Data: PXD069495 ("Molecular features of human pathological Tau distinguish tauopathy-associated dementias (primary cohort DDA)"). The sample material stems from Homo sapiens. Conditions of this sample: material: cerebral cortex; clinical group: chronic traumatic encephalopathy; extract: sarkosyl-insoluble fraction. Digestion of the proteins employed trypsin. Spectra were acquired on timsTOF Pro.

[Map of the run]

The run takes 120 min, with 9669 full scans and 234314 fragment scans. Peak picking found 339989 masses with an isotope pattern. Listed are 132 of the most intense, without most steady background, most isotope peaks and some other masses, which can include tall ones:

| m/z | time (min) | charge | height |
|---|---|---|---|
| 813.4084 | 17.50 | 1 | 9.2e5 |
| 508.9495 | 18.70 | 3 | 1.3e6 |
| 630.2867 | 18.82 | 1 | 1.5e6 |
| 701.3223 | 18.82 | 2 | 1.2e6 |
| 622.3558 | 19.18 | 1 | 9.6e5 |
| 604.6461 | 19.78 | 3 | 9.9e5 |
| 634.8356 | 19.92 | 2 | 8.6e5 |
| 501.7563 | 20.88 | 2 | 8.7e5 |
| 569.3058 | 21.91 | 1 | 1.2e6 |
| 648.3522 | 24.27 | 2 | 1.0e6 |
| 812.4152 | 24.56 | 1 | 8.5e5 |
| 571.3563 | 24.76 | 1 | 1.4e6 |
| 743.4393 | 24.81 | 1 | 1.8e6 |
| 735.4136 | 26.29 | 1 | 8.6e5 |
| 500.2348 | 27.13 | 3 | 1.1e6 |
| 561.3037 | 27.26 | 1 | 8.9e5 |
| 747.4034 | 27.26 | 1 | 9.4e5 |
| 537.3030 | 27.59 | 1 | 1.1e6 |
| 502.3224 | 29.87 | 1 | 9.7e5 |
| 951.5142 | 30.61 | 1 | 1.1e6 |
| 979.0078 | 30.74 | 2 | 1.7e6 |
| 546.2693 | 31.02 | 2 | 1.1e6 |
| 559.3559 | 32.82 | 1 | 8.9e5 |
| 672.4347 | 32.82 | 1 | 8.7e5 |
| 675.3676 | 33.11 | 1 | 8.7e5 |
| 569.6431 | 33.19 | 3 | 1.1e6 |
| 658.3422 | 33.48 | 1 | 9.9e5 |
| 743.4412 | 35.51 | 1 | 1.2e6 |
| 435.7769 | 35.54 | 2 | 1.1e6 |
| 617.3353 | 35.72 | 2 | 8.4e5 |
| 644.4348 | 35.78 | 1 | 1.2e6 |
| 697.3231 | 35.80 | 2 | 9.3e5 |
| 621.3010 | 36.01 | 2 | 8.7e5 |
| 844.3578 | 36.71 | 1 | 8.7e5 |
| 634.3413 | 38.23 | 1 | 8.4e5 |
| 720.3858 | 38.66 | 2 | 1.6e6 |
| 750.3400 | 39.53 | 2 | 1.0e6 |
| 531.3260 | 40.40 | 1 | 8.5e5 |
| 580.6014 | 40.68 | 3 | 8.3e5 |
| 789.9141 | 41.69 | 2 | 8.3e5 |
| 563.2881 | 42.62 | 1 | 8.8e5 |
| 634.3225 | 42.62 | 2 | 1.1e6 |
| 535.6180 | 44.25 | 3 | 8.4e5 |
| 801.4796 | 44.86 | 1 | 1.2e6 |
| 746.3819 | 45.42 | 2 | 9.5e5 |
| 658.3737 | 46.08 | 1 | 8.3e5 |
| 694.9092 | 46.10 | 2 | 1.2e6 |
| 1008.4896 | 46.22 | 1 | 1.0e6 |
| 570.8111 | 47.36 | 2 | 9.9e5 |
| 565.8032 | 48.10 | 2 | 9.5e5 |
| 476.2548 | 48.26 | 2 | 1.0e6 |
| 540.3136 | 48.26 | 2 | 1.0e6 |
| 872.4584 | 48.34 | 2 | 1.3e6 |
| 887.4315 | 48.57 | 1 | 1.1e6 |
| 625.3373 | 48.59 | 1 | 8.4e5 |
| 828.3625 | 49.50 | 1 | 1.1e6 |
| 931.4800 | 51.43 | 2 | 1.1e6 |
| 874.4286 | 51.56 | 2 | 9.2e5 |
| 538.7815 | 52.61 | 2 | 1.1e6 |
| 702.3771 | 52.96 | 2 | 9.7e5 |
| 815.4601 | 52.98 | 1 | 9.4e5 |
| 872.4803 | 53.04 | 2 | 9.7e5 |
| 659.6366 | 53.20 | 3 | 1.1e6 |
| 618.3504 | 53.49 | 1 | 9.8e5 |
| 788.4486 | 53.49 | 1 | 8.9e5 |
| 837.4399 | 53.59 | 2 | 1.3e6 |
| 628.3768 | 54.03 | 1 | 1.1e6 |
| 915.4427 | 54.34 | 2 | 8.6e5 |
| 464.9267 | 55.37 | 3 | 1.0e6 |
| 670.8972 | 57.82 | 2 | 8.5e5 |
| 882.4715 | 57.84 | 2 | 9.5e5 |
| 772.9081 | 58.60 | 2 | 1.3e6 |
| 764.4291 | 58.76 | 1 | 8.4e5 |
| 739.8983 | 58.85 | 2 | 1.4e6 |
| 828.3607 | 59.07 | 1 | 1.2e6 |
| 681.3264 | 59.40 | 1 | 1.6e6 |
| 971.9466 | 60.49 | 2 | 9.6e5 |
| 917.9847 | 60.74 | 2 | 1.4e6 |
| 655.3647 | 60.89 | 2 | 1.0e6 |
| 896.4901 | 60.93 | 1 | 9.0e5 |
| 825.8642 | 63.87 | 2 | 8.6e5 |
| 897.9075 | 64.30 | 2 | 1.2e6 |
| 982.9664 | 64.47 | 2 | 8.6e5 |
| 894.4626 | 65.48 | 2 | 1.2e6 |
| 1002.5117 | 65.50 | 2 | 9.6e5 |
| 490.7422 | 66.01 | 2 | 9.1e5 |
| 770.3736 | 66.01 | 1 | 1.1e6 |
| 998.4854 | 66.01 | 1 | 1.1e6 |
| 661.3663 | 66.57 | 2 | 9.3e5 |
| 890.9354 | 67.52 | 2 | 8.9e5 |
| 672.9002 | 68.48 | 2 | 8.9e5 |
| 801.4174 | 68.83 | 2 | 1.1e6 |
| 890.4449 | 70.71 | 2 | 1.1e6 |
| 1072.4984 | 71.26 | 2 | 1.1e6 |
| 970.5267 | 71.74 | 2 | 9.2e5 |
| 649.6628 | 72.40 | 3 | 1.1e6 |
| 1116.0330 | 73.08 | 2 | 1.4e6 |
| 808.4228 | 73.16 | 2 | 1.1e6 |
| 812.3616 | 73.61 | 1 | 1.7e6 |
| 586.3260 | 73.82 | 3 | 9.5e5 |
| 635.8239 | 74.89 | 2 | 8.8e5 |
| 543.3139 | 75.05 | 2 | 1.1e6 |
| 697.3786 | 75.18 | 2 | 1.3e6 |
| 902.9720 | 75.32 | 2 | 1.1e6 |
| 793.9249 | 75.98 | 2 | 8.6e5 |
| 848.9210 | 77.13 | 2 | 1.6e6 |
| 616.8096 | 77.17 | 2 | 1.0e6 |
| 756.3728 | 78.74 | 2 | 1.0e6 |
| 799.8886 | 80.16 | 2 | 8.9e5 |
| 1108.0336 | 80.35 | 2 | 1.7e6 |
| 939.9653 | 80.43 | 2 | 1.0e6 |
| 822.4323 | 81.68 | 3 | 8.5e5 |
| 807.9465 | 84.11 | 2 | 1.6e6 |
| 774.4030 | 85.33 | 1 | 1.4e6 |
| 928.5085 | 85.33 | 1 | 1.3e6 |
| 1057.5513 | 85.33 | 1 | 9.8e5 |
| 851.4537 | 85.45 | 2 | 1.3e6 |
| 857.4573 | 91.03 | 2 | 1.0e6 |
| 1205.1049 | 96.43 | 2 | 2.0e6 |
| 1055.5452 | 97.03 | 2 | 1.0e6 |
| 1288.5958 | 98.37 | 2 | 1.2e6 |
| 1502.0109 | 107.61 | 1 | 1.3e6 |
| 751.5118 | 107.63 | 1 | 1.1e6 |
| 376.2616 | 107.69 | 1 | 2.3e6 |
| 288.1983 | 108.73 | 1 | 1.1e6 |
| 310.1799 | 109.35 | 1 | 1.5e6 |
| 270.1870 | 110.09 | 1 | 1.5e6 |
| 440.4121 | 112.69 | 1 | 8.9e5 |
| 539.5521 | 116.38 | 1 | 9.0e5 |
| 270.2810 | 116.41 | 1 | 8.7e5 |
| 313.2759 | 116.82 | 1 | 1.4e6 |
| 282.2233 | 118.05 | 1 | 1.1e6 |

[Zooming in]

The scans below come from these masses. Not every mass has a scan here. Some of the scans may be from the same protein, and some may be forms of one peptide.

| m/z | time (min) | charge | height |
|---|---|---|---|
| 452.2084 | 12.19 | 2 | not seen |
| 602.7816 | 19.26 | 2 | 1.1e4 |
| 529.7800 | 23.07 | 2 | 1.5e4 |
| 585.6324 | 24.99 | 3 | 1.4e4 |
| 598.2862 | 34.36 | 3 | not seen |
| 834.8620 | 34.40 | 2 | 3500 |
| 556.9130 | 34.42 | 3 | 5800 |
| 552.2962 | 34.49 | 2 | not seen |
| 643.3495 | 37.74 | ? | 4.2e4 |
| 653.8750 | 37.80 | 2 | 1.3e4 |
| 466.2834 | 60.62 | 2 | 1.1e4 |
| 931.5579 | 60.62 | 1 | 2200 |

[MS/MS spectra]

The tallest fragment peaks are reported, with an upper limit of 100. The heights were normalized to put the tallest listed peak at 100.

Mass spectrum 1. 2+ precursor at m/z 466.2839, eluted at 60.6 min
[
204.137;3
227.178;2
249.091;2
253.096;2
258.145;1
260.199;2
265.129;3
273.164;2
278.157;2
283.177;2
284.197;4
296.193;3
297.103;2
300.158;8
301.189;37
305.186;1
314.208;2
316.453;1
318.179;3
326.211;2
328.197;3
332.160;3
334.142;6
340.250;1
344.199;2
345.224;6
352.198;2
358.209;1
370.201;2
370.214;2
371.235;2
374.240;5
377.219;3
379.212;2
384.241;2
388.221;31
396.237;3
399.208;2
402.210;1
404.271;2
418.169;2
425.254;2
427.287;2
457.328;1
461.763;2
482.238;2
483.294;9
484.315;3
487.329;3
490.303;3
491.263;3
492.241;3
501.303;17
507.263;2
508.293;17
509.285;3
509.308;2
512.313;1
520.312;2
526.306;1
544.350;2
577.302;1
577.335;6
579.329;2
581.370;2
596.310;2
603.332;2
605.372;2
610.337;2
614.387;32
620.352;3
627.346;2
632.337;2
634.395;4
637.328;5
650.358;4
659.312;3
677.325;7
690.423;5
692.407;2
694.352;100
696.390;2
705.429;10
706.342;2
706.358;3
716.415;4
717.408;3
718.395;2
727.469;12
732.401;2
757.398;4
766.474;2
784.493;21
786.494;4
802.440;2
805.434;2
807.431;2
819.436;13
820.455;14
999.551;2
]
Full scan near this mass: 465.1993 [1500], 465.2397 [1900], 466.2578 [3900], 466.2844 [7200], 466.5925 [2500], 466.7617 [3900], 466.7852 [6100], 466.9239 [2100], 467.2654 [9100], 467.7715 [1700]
Peptide: FGLLLSPGK
Certainty: confident, 99%
Could also be: nothing close
What each peak is: 204.137: y2 | 283.177: y3-H2O | 284.197: internal-GLL | 301.189: y3 | 314.208: internal-LLS | 318.179: b3 | 370.214: y4-H2O | 384.241: y8-NH3(2+) | 388.221: y4 | 483.294: y5-H2O | 501.303: y5 | 544.350: b5 | 614.387: y6 | 727.469: y7 | 766.474: y8-H2O | 784.493: y8

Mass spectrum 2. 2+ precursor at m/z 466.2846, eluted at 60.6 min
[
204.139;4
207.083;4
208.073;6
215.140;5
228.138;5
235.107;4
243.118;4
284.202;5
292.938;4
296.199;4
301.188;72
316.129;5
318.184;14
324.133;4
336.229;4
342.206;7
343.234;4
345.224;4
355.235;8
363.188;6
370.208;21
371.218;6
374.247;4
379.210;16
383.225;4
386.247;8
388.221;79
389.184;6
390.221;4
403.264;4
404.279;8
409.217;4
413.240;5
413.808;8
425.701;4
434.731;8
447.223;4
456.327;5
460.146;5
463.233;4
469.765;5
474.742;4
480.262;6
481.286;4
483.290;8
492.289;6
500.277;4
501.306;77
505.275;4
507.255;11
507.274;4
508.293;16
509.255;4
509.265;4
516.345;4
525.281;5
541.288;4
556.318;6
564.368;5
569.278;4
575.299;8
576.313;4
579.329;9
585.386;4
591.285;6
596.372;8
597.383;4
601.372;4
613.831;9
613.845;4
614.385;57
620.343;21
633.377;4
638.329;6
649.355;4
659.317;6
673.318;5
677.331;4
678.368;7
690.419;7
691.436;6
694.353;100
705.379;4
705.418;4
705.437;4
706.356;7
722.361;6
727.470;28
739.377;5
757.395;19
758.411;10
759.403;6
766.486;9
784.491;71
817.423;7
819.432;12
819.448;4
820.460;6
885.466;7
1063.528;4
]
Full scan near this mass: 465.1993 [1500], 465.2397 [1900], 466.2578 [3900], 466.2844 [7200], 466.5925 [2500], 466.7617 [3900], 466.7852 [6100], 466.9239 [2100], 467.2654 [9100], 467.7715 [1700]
The same precursor as scan 1 and at about the same time. The peaks in common include scan 1's b3, y3, y4, y5, y6, y7 and y8.
Peptide: FGLLLSPGK
Certainty: confident, 99%
Could also be: nothing close
What each peak is: 301.188: y3 | 318.184: b3 | 355.235: y7-H2O(2+) | 370.208: y4-H2O | 388.221: y4 | 483.290: y5-H2O | 501.306: y5 | 596.372: y6-H2O | 614.385: y6 | 727.470: y7 | 766.486: y8-H2O | 784.491: y8

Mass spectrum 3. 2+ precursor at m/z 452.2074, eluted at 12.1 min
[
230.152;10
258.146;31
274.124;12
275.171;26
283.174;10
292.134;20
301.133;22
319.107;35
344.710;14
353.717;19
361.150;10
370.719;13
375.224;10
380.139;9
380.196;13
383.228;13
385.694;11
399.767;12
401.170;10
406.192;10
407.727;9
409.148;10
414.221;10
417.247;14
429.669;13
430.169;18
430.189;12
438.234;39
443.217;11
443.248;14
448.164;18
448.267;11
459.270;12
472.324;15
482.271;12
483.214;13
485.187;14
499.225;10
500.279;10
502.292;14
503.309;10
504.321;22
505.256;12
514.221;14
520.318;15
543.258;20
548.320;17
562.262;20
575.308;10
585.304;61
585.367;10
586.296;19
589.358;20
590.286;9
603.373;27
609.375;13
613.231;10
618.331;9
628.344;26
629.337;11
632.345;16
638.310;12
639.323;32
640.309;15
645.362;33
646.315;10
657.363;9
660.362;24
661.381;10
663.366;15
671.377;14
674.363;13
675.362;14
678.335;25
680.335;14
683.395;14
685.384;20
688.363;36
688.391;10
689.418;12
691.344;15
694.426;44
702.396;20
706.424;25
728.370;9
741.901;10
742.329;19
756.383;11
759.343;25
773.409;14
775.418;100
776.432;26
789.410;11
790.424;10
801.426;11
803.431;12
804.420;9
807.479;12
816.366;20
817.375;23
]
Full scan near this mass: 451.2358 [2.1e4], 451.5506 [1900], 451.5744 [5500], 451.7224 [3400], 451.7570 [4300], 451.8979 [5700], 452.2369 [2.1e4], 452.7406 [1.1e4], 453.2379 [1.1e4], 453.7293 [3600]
Peptide: SGC[Propionamide]FYQK
Certainty: confident, 98%
Could also be: nothing close
What each peak is: 258.146: y2-NH3 | 275.171: y2 | 319.107: b3 | 438.234: y3 | 448.164: b4-H2O | 585.304: y4 | 742.329: y5-NH3 | 759.343: y5 | 816.366: y6

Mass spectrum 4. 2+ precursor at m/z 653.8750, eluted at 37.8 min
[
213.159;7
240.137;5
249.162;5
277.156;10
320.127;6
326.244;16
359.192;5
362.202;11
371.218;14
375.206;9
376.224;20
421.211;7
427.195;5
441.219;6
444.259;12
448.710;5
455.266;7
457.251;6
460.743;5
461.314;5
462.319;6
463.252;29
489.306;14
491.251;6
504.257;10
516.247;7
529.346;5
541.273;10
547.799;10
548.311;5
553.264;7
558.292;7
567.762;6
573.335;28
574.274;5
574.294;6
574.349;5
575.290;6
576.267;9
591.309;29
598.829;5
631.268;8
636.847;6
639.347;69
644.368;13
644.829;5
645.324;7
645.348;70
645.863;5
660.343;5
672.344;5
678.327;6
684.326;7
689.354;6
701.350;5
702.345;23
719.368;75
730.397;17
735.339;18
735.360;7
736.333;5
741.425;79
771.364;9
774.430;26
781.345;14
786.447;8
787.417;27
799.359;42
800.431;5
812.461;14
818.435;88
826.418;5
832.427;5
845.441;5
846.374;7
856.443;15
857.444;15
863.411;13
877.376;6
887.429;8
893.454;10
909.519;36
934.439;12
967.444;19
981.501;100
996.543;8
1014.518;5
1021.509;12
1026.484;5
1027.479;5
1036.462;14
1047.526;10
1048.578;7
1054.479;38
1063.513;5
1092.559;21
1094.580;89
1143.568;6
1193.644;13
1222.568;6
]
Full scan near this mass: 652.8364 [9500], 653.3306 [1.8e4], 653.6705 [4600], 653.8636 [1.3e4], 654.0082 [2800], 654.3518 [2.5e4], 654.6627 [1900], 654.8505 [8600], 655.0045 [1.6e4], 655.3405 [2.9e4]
Peptide: IVIYVQQTTNK
Certainty: confident, 99%
Could also be: nothing close
What each peak is: 213.159: b2 | 326.244: b3 | 362.202: y3 | 376.224: internal-VIY | 461.314: a4 | 463.252: y4 | 489.306: b4 | 491.251: y8(2+) | 547.799: y9(2+) | 574.274: y5-NH3 | 591.309: y5 | 701.350: y6-H2O | 702.345: y6-NH3 | 719.368: y6 | 800.431: y7-H2O | 818.435: y7 | 981.501: y8 | 1094.580: y9 | 1193.644: y10
Probably mixed in: NFIAQGPYENR, 2+, precursor 654.82. Ions: 574.294: b5 | 735.339: y6 | 934.439: y8 | 1047.526: y9

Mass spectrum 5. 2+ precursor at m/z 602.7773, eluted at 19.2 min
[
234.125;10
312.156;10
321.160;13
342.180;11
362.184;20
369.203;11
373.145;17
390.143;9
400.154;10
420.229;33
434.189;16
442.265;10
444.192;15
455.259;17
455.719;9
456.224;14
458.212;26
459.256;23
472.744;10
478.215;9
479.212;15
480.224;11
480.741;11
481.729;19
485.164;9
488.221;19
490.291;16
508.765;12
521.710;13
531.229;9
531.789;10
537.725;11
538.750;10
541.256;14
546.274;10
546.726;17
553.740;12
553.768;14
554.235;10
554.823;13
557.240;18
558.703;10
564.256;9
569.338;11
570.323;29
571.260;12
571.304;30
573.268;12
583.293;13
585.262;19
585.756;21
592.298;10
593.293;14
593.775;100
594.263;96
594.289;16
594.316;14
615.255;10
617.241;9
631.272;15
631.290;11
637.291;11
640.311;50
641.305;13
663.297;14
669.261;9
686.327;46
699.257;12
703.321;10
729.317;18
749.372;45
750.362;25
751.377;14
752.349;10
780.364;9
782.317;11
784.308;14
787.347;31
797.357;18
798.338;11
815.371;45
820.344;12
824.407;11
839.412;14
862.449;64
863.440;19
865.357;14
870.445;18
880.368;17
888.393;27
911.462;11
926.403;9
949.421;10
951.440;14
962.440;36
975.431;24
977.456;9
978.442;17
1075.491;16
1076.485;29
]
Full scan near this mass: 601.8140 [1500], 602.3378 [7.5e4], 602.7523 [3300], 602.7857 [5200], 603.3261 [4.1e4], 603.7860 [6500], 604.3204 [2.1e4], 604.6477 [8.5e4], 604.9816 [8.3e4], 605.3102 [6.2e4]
Peptide: QNFEDLHC[Propionamide]K
Certainty: confident, 99%
Could also be: nothing close
What each peak is: 321.160: y2 | 362.184: a3 | 373.145: b3-NH3 | 434.189: b7-NH3(2+) | 458.212: y3 | 481.729: y7(2+) | 538.750: y8(2+) | 571.304: y4 | 593.775: prec-H2O(2+) | 594.263: prec-NH3(2+) | 686.327: y5 | 729.317: b6-H2O | 797.357: y6-H2O | 798.338: y6-NH3 | 815.371: y6 | 962.440: y7 | 1076.485: y8
Probably mixed in: DNSTM[Oxidation]GYMAAK, 2+, precursor 602.75. Ions: 420.229: y4 | 583.293: y5 | 640.311: y6 | 787.347: y7 | 888.393: y8 | 975.431: y9

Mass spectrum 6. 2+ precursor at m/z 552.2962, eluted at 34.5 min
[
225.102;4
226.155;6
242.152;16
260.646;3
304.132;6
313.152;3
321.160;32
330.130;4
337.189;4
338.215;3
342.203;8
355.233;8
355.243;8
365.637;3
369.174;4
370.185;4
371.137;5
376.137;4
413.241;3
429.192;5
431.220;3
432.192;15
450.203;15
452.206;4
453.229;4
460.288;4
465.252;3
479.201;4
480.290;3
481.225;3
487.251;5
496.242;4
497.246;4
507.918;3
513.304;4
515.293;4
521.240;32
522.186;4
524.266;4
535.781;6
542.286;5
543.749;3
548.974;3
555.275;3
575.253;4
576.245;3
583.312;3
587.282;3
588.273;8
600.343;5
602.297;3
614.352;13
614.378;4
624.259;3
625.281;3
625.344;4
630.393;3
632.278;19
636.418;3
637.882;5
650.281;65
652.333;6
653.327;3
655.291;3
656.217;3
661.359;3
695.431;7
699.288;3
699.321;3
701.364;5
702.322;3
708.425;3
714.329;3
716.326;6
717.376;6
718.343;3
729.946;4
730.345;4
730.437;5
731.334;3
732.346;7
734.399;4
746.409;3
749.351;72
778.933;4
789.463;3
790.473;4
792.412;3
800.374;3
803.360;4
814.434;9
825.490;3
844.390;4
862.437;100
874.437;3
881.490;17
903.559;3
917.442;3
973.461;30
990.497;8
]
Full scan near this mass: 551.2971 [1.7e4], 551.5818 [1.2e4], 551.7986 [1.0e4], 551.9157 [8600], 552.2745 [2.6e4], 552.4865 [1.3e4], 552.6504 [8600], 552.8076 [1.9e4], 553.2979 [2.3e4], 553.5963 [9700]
Peptide: LQLVEAEC[Propionamide]K
Certainty: confident, 99%
Could also be: nothing close
What each peak is: 242.152: b2 | 304.132: y2-NH3 | 321.160: y2 | 330.130: internal-EAE | 342.203: internal-LVE | 355.233: b3 | 413.241: internal-LVEA | 432.192: y3-H2O | 450.203: y3 | 521.240: y4 | 632.278: y5-H2O | 650.281: y5 | 731.334: y6-H2O | 749.351: y6 | 862.437: y7 | 973.461: y8-NH3 | 990.497: y8

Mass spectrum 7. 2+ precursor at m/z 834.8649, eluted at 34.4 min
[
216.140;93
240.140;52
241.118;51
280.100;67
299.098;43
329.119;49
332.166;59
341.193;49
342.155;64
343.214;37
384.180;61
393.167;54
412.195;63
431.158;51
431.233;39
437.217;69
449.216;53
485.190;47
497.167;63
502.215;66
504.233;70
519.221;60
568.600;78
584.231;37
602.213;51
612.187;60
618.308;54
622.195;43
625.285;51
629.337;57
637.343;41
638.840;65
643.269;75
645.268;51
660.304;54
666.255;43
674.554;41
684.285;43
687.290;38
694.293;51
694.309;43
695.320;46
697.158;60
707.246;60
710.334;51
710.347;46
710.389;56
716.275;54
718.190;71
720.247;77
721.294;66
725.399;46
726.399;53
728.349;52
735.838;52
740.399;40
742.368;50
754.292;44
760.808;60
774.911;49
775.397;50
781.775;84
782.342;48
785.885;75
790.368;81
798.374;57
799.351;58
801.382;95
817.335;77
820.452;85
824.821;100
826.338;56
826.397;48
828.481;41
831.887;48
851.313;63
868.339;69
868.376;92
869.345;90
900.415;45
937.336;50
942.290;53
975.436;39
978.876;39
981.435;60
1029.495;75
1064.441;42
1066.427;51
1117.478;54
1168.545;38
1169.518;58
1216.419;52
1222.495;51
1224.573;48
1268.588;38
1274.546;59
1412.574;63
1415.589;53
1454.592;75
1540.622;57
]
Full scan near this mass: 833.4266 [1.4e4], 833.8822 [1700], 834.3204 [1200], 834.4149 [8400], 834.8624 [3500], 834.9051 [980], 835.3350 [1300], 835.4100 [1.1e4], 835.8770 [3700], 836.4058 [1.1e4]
Peptide: KEEDWIC[Propionamide]C[Propionamide]AC[Propionamide]QK
Certainty: fairly confident, 90%
Could also be: nothing close
What each peak is: 241.118: b2-NH3 | 449.216: y3 | 485.190: b4-NH3 | 502.215: b4 | 694.309: y5 | 801.382: b6 | 826.338: prec-NH3(2+) | 851.313: y6-NH3 | 868.339: y6 | 975.436: b7 | 981.435: y7 | 1540.622: y11

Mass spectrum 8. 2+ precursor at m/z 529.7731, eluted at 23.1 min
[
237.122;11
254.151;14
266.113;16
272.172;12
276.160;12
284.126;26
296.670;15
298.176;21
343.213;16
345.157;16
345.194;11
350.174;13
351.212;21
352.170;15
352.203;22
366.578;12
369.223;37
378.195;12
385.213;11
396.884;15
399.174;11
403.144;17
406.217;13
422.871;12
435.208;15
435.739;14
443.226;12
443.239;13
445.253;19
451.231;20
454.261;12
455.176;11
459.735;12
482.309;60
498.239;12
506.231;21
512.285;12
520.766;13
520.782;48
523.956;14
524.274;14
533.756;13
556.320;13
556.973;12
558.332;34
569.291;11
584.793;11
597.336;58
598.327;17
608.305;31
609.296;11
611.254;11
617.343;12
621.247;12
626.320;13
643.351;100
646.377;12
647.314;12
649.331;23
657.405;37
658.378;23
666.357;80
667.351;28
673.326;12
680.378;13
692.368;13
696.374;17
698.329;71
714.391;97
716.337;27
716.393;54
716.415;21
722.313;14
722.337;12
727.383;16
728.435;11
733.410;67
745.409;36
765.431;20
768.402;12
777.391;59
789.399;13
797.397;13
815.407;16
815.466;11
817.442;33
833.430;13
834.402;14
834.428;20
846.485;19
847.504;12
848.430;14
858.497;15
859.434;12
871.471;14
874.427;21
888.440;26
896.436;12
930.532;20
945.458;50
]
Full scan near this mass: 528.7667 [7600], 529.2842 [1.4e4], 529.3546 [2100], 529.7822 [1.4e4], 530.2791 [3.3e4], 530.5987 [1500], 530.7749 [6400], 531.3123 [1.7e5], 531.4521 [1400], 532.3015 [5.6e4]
Peptide: LGC[Propionamide]ASVNAPR
Certainty: confident, 99%
Could also be: nothing close
What each peak is: 272.172: y2 | 343.213: y3 | 345.157: b3 | 520.766: prec-H2O(2+) | 556.320: y5 | 626.320: y6-NH3 | 643.351: y6 | 696.374: y7-H2O | 698.329: b7-H2O | 714.391: y7 | 716.337: b7 | 888.440: y8 | 945.458: y9

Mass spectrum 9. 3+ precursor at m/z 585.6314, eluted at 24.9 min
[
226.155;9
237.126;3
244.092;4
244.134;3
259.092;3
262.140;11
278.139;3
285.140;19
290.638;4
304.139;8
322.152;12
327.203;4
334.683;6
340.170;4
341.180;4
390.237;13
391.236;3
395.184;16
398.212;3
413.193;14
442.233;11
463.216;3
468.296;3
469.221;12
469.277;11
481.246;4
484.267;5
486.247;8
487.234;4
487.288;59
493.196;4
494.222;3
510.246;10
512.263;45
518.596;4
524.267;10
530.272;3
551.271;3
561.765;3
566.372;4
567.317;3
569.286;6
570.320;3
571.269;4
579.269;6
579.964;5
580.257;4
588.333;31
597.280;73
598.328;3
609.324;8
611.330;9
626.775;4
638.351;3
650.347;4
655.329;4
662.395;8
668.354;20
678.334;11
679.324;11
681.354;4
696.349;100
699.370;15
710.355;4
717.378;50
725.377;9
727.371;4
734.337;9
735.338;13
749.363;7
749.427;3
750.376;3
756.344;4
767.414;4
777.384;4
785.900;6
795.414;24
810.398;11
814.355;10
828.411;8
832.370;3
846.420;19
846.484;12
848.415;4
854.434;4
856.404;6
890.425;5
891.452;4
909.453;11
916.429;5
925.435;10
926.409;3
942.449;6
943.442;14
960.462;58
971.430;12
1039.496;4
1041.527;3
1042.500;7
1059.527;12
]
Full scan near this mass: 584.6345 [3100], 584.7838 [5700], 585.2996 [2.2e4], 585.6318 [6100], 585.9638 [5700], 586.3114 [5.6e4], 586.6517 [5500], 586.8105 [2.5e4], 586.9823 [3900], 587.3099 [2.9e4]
Peptide: SPHFQVVNEETPKDK
Certainty: confident, 99%
Could also be: nothing close
What each peak is: 226.155: internal-PK | 244.092: internal-NE | 259.092: internal-EE | 262.140: y2 | 304.139: b3-H2O | 322.152: b3 | 327.203: internal-QVV | 341.180: internal-PKD | 390.237: y3 | 398.212: b7(2+) | 413.193: internal-HFQ | 442.233: internal-VVNE | 469.221: b4 | 469.277: y4-H2O | 487.288: y4 | 510.246: internal-PHFQ | 512.263: internal-HFQV | 524.267: y13(3+) | 530.272: y9(2+) | 569.286: a5 | 570.320: y5-H2O | 579.269: b5-H2O | 580.257: b5-NH3 | 588.333: y5 | 597.280: b5 | 668.354: a6 | 678.334: b6-H2O | 679.324: b6-NH3 | 696.349: b6 | 699.370: y6-H2O | 717.378: y6 | 777.384: y13-NH3(2+) | 785.900: y13(2+) | 795.414: b7 | 828.411: y7-H2O | 846.420: y7 | 891.452: b8-H2O | 909.453: b8 | 942.449: y8-H2O | 943.442: y8-NH3 | 960.462: y8 | 1041.527: y9-H2O | 1042.500: y9-NH3 | 1059.527: y9

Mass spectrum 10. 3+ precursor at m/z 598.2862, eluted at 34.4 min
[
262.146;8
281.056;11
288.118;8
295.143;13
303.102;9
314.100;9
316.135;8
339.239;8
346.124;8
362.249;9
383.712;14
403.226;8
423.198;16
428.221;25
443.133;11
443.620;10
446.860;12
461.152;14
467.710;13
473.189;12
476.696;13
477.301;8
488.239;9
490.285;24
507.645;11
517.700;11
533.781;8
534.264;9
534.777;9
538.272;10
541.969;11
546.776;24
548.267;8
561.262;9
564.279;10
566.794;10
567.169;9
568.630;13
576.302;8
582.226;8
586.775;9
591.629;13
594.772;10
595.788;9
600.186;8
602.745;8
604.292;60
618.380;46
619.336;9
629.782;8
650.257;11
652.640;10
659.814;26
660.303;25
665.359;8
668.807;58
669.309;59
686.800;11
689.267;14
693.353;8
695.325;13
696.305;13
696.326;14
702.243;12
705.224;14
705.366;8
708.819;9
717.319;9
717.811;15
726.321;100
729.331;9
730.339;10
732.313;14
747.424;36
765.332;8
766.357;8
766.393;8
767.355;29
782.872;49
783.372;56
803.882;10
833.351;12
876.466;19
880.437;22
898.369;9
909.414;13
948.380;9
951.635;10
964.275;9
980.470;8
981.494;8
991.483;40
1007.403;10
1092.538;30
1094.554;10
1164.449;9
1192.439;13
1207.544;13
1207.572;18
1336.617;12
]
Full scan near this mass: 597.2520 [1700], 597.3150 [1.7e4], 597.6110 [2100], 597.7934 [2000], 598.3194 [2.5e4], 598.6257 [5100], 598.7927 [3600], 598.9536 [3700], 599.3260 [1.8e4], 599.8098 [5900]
Peptide: EVLDEDTDEEKETLK
Certainty: confident, 99%
Could also be: nothing close
What each peak is: 346.124: internal-EDT | 461.152: internal-DEDT | 473.189: internal-LDED | 490.285: y4 | 546.776: y9(2+) | 604.292: y10(2+) | 618.380: y5 | 659.814: y11-H2O(2+) | 660.303: y11-NH3(2+) | 668.807: y11(2+) | 669.309: y11(2+) isotope | 717.319: y12-H2O(2+) | 717.811: y12-NH3(2+) | 726.321: y12(2+) | 747.424: y6 | 782.872: y13(2+) | 783.372: y13(2+) isotope | 876.466: y7 | 991.483: y8 | 1092.538: y9 | 1207.572: y10 | 1336.617: y11

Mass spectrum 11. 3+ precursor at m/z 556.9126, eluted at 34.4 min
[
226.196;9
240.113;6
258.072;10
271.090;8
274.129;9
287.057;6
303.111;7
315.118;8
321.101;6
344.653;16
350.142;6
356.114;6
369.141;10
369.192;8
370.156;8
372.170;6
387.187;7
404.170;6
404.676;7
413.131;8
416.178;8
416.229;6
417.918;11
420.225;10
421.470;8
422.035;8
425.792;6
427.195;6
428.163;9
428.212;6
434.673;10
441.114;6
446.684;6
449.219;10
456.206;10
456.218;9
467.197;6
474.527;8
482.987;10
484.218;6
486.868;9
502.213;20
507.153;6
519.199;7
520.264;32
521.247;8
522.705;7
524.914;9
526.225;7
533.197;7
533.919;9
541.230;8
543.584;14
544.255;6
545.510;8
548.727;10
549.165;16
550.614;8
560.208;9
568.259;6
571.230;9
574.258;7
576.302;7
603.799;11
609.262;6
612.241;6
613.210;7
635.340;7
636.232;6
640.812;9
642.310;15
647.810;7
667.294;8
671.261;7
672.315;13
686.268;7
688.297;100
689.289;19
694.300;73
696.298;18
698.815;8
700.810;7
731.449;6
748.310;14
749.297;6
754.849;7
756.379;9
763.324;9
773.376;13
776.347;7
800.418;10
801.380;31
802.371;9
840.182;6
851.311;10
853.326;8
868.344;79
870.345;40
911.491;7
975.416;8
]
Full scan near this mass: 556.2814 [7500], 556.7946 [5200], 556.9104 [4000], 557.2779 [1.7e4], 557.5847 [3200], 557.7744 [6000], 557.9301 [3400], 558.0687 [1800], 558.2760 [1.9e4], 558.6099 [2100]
Same neutral mass as scan 7, in a different charge state and at about the same time. Shared peaks include scan 7's b4, b6, b7, y3, y5 and y6.
Peptide: KEEDWIC[Propionamide]C[Propionamide]AC[Propionamide]QK
Certainty: confident, 99%
Could also be: nothing close
What each peak is: 344.653: b5(2+) | 370.156: b3-NH3 | 387.187: b3 | 434.673: y6(2+) | 449.219: y3 | 502.213: b4 | 520.264: y4 | 671.261: b5-NH3 | 688.297: b5 | 694.300: y5 | 801.380: b6 | 851.311: y6-NH3 | 868.344: y6 | 975.416: b7

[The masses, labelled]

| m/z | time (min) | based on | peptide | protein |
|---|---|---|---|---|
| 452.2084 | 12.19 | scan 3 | SGC[Propionamide]FYQK | MOBP |
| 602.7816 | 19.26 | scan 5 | QNFEDLHC[Propionamide]K | RABGAP1 |
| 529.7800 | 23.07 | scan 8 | LGC[Propionamide]ASVNAPR | RABGAP1 |
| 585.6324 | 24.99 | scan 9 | SPHFQVVNEETPKDK | RABGAP1 |
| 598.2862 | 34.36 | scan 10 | EVLDEDTDEEKETLK | RABGAP1 |
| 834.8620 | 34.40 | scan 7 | KEEDWIC[Propionamide]C[Propionamide]AC[Propionamide]QK | MOBP |
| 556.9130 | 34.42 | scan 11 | KEEDWIC[Propionamide]C[Propionamide]AC[Propionamide]QK | MOBP |
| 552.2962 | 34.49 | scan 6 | LQLVEAEC[Propionamide]K | RABGAP1 |
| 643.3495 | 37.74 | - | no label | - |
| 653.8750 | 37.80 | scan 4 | IVIYVQQTTNK | RABGAP1 |
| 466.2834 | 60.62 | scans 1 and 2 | FGLLLSPGK | RABGAP1 |
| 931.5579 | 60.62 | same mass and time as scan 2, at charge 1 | FGLLLSPGK | RABGAP1 |

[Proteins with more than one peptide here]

- Scans 1, 2, 4, 5, 6, 8, 9 and 10: 7 peptides of Rab GTPase-activating protein 1 (RABGAP1, Q9Y3P9). These scans cover residues 153-162, 329-339, 347-355, 389-403, 686-694, 990-1004 and 1019-1027 of its 1069 residues.
- Scans 3, 7 and 11: 2 peptides of Myelin-associated oligodendrocyte basic protein (MOBP, Q13875). These scans cover residues 49-67 of its 183 residues.